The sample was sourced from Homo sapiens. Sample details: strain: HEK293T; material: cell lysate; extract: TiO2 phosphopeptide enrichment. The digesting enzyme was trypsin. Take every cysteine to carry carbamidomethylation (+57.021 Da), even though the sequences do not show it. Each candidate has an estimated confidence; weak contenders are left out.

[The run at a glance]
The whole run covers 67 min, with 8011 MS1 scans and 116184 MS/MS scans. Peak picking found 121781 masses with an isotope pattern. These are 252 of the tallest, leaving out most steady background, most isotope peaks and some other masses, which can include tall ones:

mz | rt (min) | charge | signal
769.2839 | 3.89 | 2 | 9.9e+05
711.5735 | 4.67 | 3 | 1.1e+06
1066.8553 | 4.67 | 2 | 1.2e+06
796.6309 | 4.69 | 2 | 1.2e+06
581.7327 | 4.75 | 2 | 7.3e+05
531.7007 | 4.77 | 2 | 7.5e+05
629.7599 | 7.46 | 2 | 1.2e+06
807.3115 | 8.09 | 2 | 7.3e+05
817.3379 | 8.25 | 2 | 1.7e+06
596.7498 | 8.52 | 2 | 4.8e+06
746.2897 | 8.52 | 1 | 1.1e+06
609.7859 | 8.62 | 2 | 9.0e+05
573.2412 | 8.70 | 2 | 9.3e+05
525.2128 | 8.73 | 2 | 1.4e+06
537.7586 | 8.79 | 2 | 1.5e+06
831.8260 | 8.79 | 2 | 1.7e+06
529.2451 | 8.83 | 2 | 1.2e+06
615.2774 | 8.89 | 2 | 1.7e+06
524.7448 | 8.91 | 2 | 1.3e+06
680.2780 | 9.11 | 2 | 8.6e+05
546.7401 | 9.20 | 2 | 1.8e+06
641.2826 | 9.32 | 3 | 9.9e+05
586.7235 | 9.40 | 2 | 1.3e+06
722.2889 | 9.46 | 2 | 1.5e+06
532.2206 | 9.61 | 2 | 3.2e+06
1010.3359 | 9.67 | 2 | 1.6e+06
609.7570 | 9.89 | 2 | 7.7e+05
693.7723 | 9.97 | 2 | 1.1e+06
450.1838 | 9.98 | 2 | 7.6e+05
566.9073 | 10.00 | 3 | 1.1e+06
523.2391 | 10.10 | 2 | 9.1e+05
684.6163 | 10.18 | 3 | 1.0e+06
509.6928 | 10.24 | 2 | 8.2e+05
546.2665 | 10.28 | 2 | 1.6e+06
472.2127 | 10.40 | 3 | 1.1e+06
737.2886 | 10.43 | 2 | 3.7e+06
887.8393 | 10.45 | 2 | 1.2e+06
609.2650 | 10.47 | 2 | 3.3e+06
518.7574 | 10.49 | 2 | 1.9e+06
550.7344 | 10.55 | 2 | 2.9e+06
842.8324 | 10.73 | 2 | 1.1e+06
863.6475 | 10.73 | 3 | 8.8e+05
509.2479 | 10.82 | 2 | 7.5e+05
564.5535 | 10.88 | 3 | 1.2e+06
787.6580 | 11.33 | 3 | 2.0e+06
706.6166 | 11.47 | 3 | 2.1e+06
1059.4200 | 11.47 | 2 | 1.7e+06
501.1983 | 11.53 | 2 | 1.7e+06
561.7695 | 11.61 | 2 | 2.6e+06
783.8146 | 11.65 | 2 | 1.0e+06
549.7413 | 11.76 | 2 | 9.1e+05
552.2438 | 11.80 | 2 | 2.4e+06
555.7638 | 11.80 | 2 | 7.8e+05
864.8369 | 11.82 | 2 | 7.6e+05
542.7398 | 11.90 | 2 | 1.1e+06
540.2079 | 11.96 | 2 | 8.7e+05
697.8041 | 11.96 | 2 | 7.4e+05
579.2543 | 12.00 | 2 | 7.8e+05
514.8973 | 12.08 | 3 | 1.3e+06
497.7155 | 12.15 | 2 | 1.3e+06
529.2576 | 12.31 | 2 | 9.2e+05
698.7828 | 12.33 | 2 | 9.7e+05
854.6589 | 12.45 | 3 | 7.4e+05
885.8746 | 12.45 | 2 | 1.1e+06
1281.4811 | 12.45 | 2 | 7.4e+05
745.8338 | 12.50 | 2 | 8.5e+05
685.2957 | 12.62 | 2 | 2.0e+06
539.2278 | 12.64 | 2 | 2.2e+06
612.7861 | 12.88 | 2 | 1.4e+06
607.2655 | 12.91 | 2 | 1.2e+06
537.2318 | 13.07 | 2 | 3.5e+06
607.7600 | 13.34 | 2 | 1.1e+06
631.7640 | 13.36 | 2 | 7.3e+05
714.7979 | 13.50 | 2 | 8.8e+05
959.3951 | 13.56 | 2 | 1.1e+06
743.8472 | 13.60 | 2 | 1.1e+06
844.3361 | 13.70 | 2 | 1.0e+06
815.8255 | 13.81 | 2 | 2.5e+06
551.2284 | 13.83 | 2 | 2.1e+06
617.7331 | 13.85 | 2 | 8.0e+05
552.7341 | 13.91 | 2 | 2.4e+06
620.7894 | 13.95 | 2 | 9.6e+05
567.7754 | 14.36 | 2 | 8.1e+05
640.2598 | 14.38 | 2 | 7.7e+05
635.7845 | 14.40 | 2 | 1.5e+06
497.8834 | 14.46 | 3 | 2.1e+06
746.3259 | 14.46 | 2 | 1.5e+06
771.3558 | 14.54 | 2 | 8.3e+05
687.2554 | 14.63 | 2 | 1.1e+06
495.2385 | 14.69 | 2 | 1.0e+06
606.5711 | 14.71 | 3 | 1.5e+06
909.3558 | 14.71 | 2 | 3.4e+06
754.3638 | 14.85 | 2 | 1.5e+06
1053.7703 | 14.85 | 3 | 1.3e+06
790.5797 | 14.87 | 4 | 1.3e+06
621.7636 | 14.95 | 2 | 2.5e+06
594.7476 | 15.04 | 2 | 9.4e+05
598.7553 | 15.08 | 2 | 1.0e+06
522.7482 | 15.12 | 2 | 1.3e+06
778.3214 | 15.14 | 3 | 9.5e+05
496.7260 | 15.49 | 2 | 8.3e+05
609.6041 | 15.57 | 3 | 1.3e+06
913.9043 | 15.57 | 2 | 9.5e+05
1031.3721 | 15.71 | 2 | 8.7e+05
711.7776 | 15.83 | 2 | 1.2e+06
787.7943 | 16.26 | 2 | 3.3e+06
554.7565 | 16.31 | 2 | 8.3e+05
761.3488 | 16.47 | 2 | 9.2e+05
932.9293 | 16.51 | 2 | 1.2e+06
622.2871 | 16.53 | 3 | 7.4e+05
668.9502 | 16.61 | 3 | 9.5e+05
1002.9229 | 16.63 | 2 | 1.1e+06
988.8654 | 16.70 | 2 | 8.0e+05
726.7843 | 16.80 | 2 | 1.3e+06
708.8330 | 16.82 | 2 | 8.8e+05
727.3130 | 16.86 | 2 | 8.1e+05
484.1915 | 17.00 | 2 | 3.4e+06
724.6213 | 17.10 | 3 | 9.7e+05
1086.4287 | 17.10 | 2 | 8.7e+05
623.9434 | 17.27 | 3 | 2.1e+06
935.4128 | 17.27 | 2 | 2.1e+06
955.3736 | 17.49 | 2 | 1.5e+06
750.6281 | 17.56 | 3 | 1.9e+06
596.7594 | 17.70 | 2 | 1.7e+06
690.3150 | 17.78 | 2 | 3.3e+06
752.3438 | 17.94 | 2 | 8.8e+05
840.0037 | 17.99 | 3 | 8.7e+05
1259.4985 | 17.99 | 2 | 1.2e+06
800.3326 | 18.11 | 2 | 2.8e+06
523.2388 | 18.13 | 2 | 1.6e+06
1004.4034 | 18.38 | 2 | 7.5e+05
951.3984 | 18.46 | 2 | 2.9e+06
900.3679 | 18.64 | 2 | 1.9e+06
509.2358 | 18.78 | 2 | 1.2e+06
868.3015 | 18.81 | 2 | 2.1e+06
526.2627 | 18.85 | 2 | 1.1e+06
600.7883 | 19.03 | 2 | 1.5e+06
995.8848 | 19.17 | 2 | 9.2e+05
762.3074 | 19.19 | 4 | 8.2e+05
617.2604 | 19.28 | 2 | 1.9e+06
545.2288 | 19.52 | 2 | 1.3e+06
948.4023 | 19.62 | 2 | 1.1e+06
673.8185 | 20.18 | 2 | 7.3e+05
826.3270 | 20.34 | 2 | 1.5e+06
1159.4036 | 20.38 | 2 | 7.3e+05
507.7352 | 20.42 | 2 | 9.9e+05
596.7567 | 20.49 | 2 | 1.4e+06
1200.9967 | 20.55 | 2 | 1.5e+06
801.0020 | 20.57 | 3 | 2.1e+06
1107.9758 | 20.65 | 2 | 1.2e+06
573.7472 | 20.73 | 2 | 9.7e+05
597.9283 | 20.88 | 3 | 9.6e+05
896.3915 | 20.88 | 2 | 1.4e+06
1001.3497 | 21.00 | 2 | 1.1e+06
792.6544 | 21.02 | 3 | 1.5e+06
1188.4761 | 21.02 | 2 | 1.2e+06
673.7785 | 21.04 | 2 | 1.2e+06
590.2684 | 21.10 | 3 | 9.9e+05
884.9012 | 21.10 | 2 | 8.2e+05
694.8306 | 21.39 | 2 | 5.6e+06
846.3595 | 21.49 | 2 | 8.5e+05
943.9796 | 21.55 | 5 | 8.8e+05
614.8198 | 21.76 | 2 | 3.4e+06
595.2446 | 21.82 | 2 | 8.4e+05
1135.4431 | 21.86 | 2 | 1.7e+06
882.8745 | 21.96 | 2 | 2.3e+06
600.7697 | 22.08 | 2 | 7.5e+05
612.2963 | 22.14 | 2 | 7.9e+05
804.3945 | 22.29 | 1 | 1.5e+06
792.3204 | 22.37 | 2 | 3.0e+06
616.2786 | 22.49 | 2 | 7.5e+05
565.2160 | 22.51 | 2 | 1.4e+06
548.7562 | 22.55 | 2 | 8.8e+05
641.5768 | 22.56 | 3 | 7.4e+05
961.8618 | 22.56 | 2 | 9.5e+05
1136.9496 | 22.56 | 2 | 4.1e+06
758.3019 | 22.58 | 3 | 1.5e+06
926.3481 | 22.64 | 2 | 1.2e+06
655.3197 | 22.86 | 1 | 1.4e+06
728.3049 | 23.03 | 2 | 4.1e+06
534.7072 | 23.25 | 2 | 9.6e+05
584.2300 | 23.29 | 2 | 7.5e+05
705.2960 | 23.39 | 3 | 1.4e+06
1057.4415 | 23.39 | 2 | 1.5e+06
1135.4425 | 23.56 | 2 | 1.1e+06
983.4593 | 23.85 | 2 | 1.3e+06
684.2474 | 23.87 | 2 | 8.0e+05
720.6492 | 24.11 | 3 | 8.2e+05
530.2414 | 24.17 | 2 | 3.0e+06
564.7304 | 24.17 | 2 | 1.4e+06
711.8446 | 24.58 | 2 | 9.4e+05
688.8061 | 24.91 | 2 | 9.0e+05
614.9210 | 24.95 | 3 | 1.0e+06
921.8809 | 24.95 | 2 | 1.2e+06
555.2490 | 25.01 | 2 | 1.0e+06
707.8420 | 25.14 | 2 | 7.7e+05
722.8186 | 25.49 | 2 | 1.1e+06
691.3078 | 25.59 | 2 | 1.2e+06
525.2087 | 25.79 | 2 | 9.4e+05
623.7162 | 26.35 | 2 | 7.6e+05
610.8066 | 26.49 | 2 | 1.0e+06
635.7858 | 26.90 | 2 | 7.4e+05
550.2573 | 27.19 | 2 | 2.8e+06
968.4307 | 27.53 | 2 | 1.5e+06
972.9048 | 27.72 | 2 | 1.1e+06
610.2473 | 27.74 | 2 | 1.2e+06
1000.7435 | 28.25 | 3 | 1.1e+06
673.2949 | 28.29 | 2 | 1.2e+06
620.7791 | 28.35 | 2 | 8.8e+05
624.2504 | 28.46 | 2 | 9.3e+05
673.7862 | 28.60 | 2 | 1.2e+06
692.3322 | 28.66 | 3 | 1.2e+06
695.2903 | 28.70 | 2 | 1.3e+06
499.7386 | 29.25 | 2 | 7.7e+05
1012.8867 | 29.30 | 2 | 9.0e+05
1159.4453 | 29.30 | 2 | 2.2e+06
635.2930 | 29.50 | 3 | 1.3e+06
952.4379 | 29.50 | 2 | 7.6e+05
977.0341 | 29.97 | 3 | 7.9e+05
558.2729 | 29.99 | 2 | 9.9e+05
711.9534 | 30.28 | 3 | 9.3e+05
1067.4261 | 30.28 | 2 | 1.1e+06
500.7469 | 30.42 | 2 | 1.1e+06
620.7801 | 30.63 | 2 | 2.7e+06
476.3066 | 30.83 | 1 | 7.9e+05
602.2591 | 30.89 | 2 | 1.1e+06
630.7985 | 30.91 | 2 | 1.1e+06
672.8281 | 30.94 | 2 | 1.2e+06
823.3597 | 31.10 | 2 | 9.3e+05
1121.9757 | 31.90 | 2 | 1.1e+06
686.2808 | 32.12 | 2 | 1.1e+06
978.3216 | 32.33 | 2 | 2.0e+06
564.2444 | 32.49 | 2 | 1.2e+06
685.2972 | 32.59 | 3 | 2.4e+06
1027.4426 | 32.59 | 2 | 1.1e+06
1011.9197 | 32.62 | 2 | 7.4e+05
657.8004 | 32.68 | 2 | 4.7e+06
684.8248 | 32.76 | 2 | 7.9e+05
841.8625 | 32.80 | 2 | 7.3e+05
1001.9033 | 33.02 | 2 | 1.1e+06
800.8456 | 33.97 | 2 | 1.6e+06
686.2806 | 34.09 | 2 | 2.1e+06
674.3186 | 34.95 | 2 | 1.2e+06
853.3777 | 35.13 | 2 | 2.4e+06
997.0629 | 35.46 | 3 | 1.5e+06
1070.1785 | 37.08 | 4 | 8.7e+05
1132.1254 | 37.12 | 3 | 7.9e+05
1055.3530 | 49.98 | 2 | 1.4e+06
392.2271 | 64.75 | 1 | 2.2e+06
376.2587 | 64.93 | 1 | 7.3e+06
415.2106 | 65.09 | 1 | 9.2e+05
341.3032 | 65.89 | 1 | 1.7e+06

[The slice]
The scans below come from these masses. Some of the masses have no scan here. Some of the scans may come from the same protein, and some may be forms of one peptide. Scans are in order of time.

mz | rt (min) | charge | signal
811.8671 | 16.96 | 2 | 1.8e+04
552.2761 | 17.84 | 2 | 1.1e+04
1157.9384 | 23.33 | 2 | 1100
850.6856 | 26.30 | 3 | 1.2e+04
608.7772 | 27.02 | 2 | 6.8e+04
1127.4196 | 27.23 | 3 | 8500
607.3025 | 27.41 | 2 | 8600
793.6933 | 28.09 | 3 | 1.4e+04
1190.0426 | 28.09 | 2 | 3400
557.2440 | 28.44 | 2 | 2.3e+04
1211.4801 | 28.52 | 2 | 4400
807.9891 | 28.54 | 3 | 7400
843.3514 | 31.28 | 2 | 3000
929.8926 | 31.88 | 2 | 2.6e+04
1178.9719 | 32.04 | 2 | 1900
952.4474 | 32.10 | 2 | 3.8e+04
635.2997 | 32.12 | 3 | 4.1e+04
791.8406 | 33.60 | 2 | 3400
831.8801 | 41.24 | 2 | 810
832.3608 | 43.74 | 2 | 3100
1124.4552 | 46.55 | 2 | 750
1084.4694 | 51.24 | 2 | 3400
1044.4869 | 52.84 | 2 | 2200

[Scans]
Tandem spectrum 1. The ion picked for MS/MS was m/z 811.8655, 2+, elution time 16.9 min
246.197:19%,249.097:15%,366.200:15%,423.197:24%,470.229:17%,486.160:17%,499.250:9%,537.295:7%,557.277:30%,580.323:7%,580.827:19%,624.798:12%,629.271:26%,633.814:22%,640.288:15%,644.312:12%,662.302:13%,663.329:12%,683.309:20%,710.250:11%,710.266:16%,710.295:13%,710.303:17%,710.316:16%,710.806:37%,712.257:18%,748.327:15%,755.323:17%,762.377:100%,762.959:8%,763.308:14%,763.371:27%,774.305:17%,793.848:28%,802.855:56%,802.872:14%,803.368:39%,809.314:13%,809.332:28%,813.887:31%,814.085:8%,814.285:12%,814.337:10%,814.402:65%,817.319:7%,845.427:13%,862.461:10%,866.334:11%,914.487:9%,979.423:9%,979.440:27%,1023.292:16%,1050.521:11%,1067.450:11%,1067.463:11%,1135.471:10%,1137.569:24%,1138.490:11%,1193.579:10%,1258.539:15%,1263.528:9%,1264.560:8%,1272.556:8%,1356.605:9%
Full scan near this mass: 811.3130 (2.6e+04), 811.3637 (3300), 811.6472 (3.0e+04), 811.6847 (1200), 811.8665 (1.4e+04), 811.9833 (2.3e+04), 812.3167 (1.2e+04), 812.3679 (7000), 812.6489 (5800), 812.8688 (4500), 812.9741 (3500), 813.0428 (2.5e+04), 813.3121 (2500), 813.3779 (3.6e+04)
Peak labels:
- y4, 470.229
- y5, 557.277
- y6, 644.312
- y8, 814.402
- y10, 1050.521
- y11, 1137.569
- y12^2, 633.814
- y13^2, 755.323
- b3, 486.160
- b5, 710.250
- b6, 809.332
- b7, 866.334
- b8, 979.423
- b12^2, 710.303
- y12-H2O^2, 624.798
- b10-H2O, 1135.471
- b11-H2O, 1272.556
- p-H2O^2, 802.855
Peptide: IY(+79.97)ESHVGISSHEGK, high, 99%

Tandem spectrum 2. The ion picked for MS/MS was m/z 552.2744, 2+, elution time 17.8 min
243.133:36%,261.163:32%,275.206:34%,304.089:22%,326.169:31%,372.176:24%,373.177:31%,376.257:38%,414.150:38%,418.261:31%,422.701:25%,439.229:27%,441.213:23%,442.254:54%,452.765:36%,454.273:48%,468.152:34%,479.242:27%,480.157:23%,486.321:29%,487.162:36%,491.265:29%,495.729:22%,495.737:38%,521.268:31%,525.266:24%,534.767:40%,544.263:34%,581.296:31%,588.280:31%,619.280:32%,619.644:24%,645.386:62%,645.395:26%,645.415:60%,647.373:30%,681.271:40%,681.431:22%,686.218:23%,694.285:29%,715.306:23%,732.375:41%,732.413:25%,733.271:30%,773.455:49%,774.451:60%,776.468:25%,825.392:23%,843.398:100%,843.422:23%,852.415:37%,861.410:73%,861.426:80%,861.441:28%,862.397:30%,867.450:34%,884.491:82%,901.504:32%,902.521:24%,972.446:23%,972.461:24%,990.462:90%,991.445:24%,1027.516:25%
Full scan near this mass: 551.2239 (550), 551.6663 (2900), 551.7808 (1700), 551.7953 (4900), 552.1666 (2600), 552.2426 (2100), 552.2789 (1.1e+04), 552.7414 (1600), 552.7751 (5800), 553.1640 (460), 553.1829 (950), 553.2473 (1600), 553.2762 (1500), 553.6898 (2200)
Peak labels:
- y2, 275.206
- y3, 376.257
- y4, 619.280
- y5, 732.375
- y6, 861.410
- y7, 990.462
- y7^2, 495.729
- b2, 243.133
- b3, 372.176
- y6-H2O, 843.398
- y6-NH3^2, 422.701
- y7-H2O, 972.446
Peptide: LEELY(+79.97)TKK, high, 99%

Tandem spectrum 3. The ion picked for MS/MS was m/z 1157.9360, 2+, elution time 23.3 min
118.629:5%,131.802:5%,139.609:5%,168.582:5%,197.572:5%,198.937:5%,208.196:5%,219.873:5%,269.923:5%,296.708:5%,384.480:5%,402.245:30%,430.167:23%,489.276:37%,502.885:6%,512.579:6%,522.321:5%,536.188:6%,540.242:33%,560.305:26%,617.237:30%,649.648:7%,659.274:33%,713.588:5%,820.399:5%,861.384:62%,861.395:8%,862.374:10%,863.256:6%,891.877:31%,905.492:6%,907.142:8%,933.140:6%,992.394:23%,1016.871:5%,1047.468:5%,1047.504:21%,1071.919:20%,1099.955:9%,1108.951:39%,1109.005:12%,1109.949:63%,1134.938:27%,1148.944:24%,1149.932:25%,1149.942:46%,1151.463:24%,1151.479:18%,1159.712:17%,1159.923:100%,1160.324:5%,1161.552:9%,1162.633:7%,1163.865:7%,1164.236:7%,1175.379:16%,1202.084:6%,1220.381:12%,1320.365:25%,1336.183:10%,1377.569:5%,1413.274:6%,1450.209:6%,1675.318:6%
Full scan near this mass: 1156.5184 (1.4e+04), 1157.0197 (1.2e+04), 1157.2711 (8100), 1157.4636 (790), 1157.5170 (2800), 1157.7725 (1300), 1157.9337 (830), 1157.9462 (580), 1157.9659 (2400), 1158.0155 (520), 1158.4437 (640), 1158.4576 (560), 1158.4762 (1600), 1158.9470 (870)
Peak labels:
- y3, 402.245
- y4, 489.276
- y5, 560.305
- y10, 1047.504
- p-H3PO4^2, 1108.951
- p-H2O^2, 1148.944
Peptide: MS(+79.97)PMGTASGSNS(+79.97)PTSDSASVQR, very low, 20%; else MSPMGTAS(+79.97)GSNS(+79.97)PTSDSASVQR, very low, 10%; else MSPMGTASGS(+79.97)NS(+79.97)PTSDSASVQR, very low, 10%; else MSPMGT(+79.97)ASGSNS(+79.97)PTSDSASVQR, very low, 5%
The site of the modification is ambiguous.

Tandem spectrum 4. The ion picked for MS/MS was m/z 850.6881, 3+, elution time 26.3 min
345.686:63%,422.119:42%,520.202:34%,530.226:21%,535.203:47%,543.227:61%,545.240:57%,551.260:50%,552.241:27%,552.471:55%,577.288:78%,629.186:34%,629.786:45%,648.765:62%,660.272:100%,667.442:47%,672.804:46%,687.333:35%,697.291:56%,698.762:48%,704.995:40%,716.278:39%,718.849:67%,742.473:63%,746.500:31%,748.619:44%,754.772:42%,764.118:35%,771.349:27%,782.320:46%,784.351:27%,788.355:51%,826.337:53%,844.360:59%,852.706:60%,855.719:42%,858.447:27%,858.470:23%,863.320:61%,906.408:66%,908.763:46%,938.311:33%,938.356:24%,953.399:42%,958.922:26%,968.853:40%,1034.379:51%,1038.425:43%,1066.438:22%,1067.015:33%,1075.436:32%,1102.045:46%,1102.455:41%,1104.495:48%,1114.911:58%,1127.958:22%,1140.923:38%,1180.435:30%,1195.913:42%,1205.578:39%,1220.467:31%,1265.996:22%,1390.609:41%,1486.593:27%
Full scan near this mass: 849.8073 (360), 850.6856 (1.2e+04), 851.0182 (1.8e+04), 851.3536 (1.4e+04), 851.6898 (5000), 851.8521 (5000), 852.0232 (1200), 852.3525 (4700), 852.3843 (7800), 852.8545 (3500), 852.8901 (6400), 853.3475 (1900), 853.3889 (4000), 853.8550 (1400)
Peak labels:
- y5, 577.288
- y6^2, 345.686
- y10, 1220.467
- y11^2, 660.272
- y18^2, 1075.436
- b4, 530.226
- b9, 1102.455
- y7-NH3, 788.355
- y12-NH3^2, 716.278
- y18-H2O^2, 1066.438
- b9-NH3^2, 543.227
Peptide: REDEEESLNEVGY(+79.97)DDIGGCRK, fairly high, 90%

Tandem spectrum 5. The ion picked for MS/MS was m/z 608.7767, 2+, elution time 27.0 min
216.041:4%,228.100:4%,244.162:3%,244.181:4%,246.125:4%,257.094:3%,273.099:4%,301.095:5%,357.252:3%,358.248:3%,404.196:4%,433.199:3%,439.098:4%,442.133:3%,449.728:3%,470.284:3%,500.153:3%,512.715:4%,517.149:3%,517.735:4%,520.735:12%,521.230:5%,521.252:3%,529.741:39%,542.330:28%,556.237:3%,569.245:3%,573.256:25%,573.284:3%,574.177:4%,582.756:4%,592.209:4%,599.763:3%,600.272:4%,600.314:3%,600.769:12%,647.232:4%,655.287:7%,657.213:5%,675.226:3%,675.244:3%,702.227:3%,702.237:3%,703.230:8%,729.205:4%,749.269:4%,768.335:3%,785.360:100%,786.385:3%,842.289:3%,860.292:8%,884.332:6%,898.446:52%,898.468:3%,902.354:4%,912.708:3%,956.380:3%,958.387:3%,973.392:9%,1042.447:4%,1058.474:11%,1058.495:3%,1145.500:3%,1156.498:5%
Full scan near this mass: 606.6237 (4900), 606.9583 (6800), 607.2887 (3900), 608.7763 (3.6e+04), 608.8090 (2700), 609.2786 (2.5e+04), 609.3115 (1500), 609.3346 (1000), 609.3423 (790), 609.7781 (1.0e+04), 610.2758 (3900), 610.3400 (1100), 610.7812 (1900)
Peak labels:
- y2, 244.162
- y3, 357.252
- y5, 542.330
- y6, 785.360
- y7, 898.446
- y7^2, 449.728
- y8, 1058.474
- y8^2, 529.741
- y9, 1145.500
- y9^2, 573.256
- b5, 675.226
- b7, 860.292
- b8, 973.392
- y6-NH3, 768.335
- y8-NH3^2, 521.230
- b3-H2O, 301.095
- b5-H2O, 657.213
- b7-H2O, 842.289
- p-H2O^2, 599.763
- p-NH3^2, 600.272
- int CLY(+79.97), 517.149
- int CLY(+79.97)G, 574.177
- imm Y(ph), 216.041
Peptide: ASCLY(+79.97)GQLPK, high, 99%

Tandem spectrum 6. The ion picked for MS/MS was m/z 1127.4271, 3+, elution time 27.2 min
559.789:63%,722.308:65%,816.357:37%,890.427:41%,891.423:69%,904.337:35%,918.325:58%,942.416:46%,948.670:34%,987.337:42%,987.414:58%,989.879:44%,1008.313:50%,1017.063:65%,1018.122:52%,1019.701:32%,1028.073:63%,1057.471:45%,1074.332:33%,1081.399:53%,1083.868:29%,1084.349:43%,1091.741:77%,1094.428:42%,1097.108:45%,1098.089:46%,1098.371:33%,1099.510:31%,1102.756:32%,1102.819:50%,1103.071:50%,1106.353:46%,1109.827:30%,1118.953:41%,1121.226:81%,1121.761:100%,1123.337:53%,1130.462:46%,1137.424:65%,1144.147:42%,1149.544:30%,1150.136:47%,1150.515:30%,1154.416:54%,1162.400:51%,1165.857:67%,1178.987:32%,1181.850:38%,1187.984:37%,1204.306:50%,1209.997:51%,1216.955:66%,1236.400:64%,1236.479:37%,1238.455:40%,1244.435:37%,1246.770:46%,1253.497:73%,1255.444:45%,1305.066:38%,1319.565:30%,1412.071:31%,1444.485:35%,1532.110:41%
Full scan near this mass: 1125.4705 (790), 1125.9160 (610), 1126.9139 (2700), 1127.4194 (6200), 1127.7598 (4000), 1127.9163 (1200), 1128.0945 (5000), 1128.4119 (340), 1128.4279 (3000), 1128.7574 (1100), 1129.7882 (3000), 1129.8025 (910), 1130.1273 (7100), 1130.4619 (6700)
Peak labels:
- y10, 1236.400
- b9, 816.357
- b12, 1057.471
- p-NH3^3, 1121.761
Peptide: FPSGNQGGAGPSQGSGGGTGGS(+79.97)VYTEDNDDDLY(+79.97)G, very low, 20%; else FPSGNQGGAGPSQGSGGGTGGSVY(+79.97)TEDNDDDLY(+79.97)G, very low, 15%; else FPSGNQGGAGPSQGS(+79.97)GGGTGGSVYTEDNDDDLY(+79.97)G, very low, 10%
The site of the modification is ambiguous.

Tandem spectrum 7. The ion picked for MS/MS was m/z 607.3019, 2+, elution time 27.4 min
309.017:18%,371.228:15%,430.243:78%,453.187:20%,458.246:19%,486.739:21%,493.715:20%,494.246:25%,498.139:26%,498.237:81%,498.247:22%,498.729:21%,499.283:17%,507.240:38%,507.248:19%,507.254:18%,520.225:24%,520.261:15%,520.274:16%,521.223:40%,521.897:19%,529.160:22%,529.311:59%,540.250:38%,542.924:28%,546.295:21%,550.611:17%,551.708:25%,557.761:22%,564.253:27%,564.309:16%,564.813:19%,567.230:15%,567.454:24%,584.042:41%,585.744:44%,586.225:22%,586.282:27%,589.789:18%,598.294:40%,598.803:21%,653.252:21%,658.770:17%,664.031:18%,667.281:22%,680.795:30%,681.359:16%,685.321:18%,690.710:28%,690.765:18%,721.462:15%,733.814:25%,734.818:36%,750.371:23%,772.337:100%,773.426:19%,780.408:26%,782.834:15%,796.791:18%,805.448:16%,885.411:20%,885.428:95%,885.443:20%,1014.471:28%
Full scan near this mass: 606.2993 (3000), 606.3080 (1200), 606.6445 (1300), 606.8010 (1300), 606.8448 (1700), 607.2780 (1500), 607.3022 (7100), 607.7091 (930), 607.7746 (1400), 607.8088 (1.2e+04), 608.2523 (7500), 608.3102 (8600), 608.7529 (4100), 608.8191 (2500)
Peak labels:
- y4, 430.243
- y5, 529.311
- y6, 772.337
- y7, 885.428
- y8^2, 507.248
- y9^2, 557.761
- y8-H2O^2, 498.237
- y8-NH3^2, 498.729
- b5-H2O, 667.281
- p-H2O^2, 598.294
Peptide: VTQLY(+79.97)VPASR, high, 99%

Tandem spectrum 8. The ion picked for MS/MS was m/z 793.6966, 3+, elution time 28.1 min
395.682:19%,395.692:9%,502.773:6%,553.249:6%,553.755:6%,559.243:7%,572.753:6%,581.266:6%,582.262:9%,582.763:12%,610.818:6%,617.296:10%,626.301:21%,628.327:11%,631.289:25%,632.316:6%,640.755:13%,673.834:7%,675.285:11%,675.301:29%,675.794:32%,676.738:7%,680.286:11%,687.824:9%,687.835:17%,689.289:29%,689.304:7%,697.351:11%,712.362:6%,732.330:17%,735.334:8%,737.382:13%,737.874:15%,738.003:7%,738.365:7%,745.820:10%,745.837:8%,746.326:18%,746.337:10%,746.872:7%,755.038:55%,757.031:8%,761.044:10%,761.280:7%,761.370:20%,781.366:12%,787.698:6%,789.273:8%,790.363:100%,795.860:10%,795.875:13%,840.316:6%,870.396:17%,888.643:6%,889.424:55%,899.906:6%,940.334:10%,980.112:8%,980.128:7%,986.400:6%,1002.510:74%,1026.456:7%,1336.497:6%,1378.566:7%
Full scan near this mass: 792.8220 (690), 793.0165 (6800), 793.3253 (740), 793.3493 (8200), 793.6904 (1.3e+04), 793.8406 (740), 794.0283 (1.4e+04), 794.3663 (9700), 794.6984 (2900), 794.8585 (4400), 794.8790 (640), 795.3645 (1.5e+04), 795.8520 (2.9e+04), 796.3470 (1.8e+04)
Peak labels:
- y7, 790.363
- y7^2, 395.682
- y8, 889.424
- y9, 1002.510
- y12^2, 628.327
- y17^2, 899.906
- b5, 581.266
- b8, 870.396
- b13^2, 689.289
- b14^2, 745.837
- y6-H2O, 675.301
- y14-H2O^2, 746.337
- b10-H3PO4, 1026.456
- b13-H2O^2, 680.286
- p-H3PO4^3, 761.044
- p-H2O^3, 787.698
Peptide: NDHLTSTTSS(+79.97)PGVIVPESSENK, medium, 65%; else NDHLTSTTS(+79.97)SPGVIVPESSENK, very low, 25%
The site of the modification is ambiguous.

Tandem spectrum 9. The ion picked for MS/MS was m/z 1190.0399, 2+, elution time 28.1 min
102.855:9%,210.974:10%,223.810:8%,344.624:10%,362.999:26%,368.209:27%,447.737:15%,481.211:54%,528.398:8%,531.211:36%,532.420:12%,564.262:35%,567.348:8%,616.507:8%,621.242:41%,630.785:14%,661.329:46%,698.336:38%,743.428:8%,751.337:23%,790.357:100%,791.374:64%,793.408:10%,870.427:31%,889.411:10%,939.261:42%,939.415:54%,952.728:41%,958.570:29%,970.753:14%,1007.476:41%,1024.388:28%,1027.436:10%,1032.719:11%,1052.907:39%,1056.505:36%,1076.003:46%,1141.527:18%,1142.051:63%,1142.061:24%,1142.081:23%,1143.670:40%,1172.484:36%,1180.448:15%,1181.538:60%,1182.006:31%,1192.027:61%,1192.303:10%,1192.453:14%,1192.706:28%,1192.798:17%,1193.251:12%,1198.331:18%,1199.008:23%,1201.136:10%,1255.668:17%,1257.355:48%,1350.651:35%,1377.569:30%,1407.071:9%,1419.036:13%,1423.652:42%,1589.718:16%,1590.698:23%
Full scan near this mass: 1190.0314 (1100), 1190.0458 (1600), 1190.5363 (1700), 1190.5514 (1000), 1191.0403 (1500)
Peak labels:
- y5, 564.262
- y7, 790.357
- b13, 1377.569
- b15, 1589.718
- b7-H2O, 751.337
- b9-H2O, 939.415
Peptide: NDHLTSTTSS(+79.97)PGVIVPESSENK, very low, 30%; else NDHLTSTTS(+79.97)SPGVIVPESSENK, very low, 15%; else NDHLT(+79.97)STTSSPGVIVPESSENK, very low, 5%
The site of the modification is ambiguous.

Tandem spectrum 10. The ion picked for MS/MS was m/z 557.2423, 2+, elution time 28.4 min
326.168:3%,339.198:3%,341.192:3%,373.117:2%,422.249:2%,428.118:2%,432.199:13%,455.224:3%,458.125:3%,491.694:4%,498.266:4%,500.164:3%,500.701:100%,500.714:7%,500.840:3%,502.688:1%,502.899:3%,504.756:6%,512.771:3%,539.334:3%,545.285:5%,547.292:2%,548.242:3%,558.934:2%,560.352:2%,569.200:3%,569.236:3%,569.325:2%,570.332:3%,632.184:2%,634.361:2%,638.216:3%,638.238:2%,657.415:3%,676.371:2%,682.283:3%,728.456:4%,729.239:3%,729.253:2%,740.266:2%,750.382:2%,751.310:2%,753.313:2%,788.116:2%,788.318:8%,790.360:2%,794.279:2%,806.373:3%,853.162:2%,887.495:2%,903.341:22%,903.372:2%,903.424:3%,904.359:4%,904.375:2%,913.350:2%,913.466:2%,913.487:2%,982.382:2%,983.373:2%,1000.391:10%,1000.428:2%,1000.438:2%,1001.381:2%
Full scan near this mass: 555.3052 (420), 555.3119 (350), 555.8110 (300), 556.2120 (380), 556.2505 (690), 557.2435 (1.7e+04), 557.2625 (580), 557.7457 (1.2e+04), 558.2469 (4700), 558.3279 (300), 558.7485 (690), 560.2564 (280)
Peak labels:
- y3, 432.199
- y4, 545.285
- y5, 788.318
- y6, 903.341
- y7, 1000.391
- y7^2, 500.701
- b3, 326.168
- b4, 569.200
- b5, 682.283
- y7-H2O, 982.382
- y7-NH3, 983.373
- y7-H2O^2, 491.694
- p-H2O^2, 548.242
Peptide: LPDY(+79.97)ICPR, high, 99%

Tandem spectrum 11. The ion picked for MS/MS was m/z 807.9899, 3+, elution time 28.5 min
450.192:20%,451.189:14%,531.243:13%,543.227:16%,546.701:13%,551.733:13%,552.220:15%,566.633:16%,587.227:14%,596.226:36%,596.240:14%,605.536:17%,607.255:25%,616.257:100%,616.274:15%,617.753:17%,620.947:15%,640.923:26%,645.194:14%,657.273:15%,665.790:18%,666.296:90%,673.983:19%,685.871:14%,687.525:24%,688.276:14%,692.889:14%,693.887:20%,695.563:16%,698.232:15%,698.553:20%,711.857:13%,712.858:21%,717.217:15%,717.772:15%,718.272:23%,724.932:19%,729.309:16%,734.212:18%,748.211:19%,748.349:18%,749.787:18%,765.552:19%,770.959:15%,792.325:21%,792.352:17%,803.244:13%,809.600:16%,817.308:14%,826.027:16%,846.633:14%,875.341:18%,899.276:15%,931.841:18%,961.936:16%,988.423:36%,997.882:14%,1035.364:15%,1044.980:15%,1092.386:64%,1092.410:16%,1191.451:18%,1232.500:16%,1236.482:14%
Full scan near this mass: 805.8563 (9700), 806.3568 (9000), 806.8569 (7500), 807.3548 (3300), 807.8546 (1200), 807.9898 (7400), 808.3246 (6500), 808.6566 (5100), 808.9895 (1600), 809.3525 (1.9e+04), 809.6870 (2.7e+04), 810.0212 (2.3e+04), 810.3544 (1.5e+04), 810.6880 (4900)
Peak labels:
- y7, 792.325
- y8, 1035.364
- y9, 1092.386
- y9^2, 546.701
- y10, 1191.451
- y10^2, 596.226
- y12^2, 717.772
- b7, 875.341
- b8, 988.423
- b9^2, 551.733
- b10^2, 616.257
- b11^2, 665.790
- y10-H2O^2, 587.227
- b9-NH3^2, 543.227
- b10-H2O^2, 607.255
- b11-NH3^2, 657.273
- y12^2 M+1, 718.272
Peptide: REDEEESLNEVGY(+79.97)DDIGGCR, fairly high, 90%

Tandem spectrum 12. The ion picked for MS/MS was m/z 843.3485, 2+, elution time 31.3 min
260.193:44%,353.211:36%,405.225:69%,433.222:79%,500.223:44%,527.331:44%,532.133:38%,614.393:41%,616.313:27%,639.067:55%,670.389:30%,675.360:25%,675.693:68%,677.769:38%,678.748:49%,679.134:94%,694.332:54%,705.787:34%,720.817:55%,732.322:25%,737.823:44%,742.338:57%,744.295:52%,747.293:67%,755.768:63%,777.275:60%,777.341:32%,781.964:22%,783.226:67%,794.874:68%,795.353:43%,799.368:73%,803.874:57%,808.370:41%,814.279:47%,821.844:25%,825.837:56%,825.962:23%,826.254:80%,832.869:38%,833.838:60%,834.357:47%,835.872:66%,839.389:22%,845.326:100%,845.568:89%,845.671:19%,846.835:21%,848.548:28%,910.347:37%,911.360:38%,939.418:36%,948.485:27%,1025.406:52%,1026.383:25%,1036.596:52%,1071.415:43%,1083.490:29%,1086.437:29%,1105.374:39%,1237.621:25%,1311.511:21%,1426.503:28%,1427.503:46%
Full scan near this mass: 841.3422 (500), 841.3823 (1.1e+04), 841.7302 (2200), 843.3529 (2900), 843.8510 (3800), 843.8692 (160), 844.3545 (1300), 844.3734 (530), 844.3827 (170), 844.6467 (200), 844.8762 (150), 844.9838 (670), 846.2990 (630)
Peak labels:
- y2, 260.193
- y5, 747.293
- y6, 910.347
- y7, 1025.406
- b3, 433.222
- b7, 939.418
- b10, 1426.503
- a3, 405.225
- p-H2O^2, 834.357
- b10 M+1, 1427.503
Peptide: FERPMDYY(+79.97)EDLK, fairly high, 85%

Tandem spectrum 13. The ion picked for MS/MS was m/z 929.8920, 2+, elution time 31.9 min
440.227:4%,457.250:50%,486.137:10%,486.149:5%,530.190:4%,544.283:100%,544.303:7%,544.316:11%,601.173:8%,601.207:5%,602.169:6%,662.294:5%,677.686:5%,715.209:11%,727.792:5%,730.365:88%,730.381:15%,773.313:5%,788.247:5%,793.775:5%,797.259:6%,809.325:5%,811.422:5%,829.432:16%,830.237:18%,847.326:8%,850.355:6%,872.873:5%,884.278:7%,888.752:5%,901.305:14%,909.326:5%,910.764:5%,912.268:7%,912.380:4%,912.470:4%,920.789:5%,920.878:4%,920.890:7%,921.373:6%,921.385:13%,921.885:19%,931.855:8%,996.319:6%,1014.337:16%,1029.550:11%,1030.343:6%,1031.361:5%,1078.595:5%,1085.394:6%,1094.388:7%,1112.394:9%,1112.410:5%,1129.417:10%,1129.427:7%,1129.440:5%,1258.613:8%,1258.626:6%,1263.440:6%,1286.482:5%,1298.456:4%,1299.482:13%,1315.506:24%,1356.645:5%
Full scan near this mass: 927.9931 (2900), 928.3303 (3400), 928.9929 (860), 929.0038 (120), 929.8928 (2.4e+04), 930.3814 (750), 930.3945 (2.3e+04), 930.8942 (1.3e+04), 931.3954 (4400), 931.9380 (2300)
Peak labels:
- y4, 457.250
- y5, 544.283
- y6, 730.365
- y7, 829.432
- y9, 1029.550
- y11, 1258.613
- y14^2, 872.873
- b3, 486.137
- b4, 601.173
- b5, 715.209
- b6, 830.237
- b8, 1030.343
- b9, 1129.417
- b10, 1315.506
- y4-NH3, 440.227
- y7-H2O, 811.422
- y8-H2O, 912.470
- y12-NH3, 1356.645
- b7-NH3, 912.268
- b9-NH3, 1112.394
- b10-NH3, 1298.456
- p-H2O^2, 920.890
- p-NH3^2, 921.373
- p-H2O^2 M+1, 921.385
- p-H2O^2 M+2, 921.885
Peptide: NQY(+79.97)DNDVTVWSPQGR, high, 99%

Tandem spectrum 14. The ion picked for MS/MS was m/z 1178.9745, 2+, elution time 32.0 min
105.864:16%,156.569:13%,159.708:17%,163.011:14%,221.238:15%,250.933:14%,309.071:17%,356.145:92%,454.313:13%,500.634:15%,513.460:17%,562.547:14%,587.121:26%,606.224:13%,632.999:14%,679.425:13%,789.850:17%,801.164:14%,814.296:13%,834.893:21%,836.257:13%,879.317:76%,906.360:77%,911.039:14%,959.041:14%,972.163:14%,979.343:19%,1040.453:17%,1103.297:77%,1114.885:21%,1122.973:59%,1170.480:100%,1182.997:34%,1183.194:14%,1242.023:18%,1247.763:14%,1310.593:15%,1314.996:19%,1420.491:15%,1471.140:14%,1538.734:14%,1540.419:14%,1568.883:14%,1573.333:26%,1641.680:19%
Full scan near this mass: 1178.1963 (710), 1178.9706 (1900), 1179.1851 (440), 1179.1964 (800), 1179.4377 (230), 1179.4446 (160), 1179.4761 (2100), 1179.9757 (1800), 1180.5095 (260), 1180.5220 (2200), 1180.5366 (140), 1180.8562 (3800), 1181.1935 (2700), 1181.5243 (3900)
Peak labels: -
Peptide: unidentified

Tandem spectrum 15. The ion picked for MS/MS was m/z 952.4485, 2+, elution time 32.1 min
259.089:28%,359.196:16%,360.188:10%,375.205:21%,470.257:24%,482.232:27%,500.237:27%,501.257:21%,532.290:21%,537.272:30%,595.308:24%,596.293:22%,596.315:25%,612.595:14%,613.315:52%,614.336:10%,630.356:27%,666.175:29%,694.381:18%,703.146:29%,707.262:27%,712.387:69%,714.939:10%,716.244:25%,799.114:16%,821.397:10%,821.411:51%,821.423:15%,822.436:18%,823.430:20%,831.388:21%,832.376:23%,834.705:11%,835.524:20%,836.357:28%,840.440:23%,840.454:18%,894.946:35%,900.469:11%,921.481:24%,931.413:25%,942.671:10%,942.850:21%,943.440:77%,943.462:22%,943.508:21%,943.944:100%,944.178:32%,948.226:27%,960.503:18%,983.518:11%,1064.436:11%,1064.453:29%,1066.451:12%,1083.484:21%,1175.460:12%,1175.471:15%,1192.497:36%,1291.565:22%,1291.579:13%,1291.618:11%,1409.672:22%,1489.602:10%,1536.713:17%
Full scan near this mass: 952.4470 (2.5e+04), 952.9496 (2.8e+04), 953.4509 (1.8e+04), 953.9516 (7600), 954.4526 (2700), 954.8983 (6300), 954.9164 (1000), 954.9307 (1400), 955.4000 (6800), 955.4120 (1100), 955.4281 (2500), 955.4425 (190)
Peak labels:
- y3, 359.196
- y7, 821.411
- y8, 1064.453
- y9, 1192.497
- y10, 1291.565
- y13^2, 831.388
- b4, 500.237
- b5, 613.315
- b6, 712.387
- b7, 840.440
- b8, 1083.484
- y9-NH3, 1175.471
- b4-H2O, 482.232
- b5-H2O, 595.308
- b5-NH3, 596.293
- b6-H2O, 694.381
- b7-H2O, 822.436
- b7-NH3, 823.430
- b8-NH3, 1066.451
- p-H2O^2, 943.440
- p-NH3^2, 943.944
Peptide: ELQELVQY(+79.97)PVEHPDK, high, 99%

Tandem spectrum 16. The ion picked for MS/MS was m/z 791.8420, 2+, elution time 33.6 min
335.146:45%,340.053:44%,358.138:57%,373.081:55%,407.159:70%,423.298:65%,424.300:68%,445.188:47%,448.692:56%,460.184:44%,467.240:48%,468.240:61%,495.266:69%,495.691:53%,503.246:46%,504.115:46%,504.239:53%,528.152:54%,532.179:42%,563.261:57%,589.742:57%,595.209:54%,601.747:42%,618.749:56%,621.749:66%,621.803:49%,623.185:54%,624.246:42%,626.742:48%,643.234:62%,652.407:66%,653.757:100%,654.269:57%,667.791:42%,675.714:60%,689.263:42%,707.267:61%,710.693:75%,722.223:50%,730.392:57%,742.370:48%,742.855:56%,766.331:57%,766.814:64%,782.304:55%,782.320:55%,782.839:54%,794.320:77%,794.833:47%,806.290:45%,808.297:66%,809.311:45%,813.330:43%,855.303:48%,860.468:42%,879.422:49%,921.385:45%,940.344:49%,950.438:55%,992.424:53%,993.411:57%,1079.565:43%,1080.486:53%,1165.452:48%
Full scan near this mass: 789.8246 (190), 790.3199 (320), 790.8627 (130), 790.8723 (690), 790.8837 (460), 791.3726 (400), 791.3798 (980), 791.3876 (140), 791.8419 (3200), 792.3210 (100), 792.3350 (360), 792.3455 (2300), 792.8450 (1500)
Peak labels: -
Peptide: no reliable match

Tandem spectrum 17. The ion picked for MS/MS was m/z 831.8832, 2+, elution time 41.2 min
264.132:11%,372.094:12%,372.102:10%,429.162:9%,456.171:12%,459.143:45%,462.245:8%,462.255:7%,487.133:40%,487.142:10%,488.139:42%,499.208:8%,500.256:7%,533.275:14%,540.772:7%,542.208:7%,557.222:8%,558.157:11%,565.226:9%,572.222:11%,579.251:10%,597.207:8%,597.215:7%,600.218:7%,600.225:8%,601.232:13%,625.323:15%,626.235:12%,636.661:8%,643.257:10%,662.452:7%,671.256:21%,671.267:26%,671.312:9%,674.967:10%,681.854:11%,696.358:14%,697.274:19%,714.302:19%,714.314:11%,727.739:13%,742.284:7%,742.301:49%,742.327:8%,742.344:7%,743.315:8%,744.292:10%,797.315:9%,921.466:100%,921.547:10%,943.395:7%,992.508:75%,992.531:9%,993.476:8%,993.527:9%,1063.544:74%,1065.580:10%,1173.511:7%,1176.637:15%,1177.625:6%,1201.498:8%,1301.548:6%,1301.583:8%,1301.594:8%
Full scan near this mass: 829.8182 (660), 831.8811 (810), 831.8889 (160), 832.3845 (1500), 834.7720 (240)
Peak labels:
- y4, 462.255
- y5, 625.323
- y6, 696.358
- y8, 921.466
- y9, 992.508
- y10, 1063.544
- y11, 1176.637
- y12^2, 681.854
- b3, 487.142
- b4, 600.225
- b5, 671.256
- b6, 742.301
- b10, 1201.498
- a3, 459.143
- a6, 714.302
- a10, 1173.511
Peptide: Y(+79.97)GWLAAPQAYVSEK, high, 99%

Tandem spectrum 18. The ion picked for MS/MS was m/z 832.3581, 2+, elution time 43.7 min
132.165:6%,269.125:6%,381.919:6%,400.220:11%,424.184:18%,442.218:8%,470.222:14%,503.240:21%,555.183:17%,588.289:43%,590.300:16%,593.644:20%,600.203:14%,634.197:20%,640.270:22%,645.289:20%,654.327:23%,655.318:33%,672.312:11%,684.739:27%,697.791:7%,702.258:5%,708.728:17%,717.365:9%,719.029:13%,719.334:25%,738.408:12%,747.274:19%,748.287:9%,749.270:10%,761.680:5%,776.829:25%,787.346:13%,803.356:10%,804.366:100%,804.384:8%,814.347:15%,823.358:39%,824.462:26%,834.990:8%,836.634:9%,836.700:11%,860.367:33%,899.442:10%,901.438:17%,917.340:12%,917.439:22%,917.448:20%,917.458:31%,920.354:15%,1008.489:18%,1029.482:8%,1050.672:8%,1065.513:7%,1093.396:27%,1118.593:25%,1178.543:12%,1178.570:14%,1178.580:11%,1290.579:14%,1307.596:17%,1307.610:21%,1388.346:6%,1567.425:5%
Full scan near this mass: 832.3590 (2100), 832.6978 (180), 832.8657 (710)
Peak labels:
- y4, 588.289
- y6, 804.366
- y7, 917.448
- y9, 1178.570
- y10, 1307.596
- b4, 600.203
- b5, 747.274
- b6, 860.367
- y6-NH3, 787.346
- y7-H2O, 899.442
- y10-NH3, 1290.579
- y10-H2O^2, 645.289
- p-H2O^2, 823.358
Peptide: LY(+79.97)ENFISEFEHR, high, 99%

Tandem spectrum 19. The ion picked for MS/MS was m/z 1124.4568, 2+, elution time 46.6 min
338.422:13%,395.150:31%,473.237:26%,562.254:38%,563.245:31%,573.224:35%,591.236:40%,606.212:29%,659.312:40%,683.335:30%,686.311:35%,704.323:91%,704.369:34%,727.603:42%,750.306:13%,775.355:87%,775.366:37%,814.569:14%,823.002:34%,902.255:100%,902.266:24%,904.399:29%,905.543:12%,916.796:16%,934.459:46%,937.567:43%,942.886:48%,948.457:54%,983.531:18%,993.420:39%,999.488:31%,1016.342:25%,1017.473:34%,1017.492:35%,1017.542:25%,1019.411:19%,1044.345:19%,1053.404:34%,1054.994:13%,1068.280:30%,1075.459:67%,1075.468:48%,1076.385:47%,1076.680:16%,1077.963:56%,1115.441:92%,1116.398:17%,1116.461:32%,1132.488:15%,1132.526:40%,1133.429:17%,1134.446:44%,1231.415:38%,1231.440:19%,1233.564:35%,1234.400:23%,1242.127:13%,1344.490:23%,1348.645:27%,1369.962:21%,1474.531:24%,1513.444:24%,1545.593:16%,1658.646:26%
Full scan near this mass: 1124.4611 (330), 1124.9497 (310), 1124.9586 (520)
Peak labels:
- y4, 606.212
- y6, 902.255
- y8, 1116.398
- y9, 1231.415
- y10, 1344.490
- y17^2, 1053.404
- b6, 591.236
- b7, 704.323
- b8, 775.366
- b9, 904.399
- b10, 1017.492
- b11, 1132.526
- b12, 1233.564
- y9-H3PO4, 1133.429
- b6-H2O, 573.224
- b7-H2O, 686.311
- b10-H2O, 999.488
- a6, 563.245
- p-H3PO4^2, 1075.468
- p-H2O^2, 1115.441
Peptide: AAFDDAIAELDTLS(+79.97)EESY(+79.97)K, low, 50%; else AAFDDAIAELDTLS(+79.97)EES(+79.97)YK, very low, 35%; else AAFDDAIAELDTLSEES(+79.97)Y(+79.97)K, very low, 15%
The site of the modification is ambiguous.

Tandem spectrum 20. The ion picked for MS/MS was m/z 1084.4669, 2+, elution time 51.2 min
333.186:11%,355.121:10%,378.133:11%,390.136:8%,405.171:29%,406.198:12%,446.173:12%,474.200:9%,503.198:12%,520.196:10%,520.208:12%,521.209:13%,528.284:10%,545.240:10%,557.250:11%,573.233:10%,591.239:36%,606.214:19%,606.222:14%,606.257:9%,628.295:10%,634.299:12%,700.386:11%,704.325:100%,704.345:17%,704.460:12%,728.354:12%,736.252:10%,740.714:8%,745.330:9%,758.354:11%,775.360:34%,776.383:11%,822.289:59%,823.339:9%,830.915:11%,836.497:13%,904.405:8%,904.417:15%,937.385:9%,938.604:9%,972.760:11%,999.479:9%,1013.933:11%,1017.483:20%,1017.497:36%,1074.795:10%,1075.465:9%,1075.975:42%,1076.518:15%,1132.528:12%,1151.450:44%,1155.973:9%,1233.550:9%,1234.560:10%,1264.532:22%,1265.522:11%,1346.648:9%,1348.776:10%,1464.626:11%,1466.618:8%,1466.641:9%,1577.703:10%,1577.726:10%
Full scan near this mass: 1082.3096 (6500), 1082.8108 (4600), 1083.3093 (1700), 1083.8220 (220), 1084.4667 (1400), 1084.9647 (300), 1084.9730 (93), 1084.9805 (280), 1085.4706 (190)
Peak labels:
- y2, 390.136
- y4, 606.214
- y6, 822.289
- y9, 1151.450
- y10, 1264.532
- y12, 1464.626
- y13, 1577.703
- b4, 405.171
- b5, 520.208
- b6, 591.239
- b7, 704.325
- b8, 775.360
- b9, 904.405
- b10, 1017.483
- b11, 1132.528
- b12, 1233.550
- b13, 1346.648
- b6-H2O, 573.233
- b10-H2O, 999.479
- p-H2O^2, 1075.465
- p-NH3^2, 1075.975
- b12 M+1, 1234.560
Peptide: AAFDDAIAELDTLSEESY(+79.97)K, high, 99%

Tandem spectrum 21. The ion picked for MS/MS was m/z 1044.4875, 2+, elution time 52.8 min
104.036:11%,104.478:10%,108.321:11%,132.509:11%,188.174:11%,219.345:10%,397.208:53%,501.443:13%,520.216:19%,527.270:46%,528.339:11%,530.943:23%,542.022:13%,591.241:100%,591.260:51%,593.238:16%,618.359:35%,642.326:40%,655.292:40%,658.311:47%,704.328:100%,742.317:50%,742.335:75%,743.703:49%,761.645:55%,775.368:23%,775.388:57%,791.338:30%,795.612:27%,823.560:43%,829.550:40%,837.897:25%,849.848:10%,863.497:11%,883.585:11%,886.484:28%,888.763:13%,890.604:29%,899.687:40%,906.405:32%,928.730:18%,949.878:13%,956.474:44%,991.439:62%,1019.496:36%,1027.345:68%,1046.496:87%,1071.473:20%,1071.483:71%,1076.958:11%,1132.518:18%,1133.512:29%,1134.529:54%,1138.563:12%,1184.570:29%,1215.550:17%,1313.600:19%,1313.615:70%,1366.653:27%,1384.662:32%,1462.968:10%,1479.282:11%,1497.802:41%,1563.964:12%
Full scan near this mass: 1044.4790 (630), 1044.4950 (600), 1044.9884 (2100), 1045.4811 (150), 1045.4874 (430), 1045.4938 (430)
Relative to scan 20, this peptide measures about 79.96 Da lighter. Recurring here: that scan's b6, b7, b8 and b11. Shifted by that mass: scan 20's y6 to 742.317, y9 to 1071.483, y10 to 1184.570, y12 to 1384.662.
Peak labels:
- y3, 397.208
- y5, 655.292
- y6, 742.317
- y8, 956.474
- y9, 1071.483
- y10, 1184.570
- y11, 1313.615
- y12, 1384.662
- b6, 591.241
- b7, 704.328
- b8, 775.368
- b11, 1132.518
- y12-H2O, 1366.653
- b12-H2O, 1215.550
Peptide: AAFDDAIAELDTLSEESYK, high, 99%

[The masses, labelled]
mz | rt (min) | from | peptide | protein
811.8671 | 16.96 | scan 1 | IY(+79.97)ESHVGISSHEGK | GBE1
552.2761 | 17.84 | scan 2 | LEELY(+79.97)TKK | PSMD13
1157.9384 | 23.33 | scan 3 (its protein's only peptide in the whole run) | MS(+79.97)PMGTASGSNS(+79.97)PTSDSASVQR (only a guess) | ZFAND5, if the peptide is right (rests on one peptide)
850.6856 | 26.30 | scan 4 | REDEEESLNEVGY(+79.97)DDIGGCRK | VCP
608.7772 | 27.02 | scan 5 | ASCLY(+79.97)GQLPK | GSTP1
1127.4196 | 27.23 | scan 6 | FPSGNQGGAGPSQGSGGGTGGS(+79.97)VYTEDNDDDLY(+79.97)G (only a guess) | VCP, if the peptide is right
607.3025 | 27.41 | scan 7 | VTQLY(+79.97)VPASR | UBE3C
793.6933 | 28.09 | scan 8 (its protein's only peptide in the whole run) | NDHLTSTTSS(+79.97)PGVIVPESSENK (site uncertain) | GMNN (rests on one peptide)
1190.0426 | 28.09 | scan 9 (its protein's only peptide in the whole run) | NDHLTSTTSS(+79.97)PGVIVPESSENK (only a guess) | GMNN, if the peptide is right (rests on one peptide)
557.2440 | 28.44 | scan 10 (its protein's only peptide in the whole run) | LPDY(+79.97)ICPR | RNF126 (rests on one peptide)
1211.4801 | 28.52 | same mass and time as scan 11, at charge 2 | REDEEESLNEVGY(+79.97)DDIGGCR | VCP
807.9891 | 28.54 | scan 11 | REDEEESLNEVGY(+79.97)DDIGGCR | VCP
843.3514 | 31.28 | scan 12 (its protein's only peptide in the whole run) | FERPMDYY(+79.97)EDLK | NECTIN3 (rests on one peptide)
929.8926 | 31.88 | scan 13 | NQY(+79.97)DNDVTVWSPQGR | PSMA1
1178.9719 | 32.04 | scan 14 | unknown | -
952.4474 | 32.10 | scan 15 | ELQELVQY(+79.97)PVEHPDK | VCP
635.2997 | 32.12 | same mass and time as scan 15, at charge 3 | ELQELVQY(+79.97)PVEHPDK | VCP
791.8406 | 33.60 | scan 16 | unknown | -
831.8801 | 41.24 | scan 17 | Y(+79.97)GWLAAPQAYVSEK | GBE1
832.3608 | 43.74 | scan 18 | LY(+79.97)ENFISEFEHR | PSMD13
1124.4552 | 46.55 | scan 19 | AAFDDAIAELDTLS(+79.97)EESY(+79.97)K (site uncertain) | YWHAE
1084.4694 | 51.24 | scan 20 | AAFDDAIAELDTLSEESY(+79.97)K | YWHAE
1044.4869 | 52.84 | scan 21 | AAFDDAIAELDTLSEESYK | YWHAE

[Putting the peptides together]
- Scans 1 and 17: 2 peptides of 1,4-alpha-glucan-branching enzyme (GBE1, Q04446). These scans cover residues 199-212 and 594-607 of its 702 residues.
- Scans 2 and 18: 2 peptides of 26S proteasome non-ATPase regulatory subunit 13 (PSMD13, Q9UNM6). These scans cover residues 25-32 and 59-70 of its 376 residues.
- Scans 4, 11 and 15: 3 peptides of Transitional endoplasmic reticulum ATPase (VCP, P55072). These scans cover residues 191-211 and 488-502 of its 806 residues. Scan 6 may belong here too.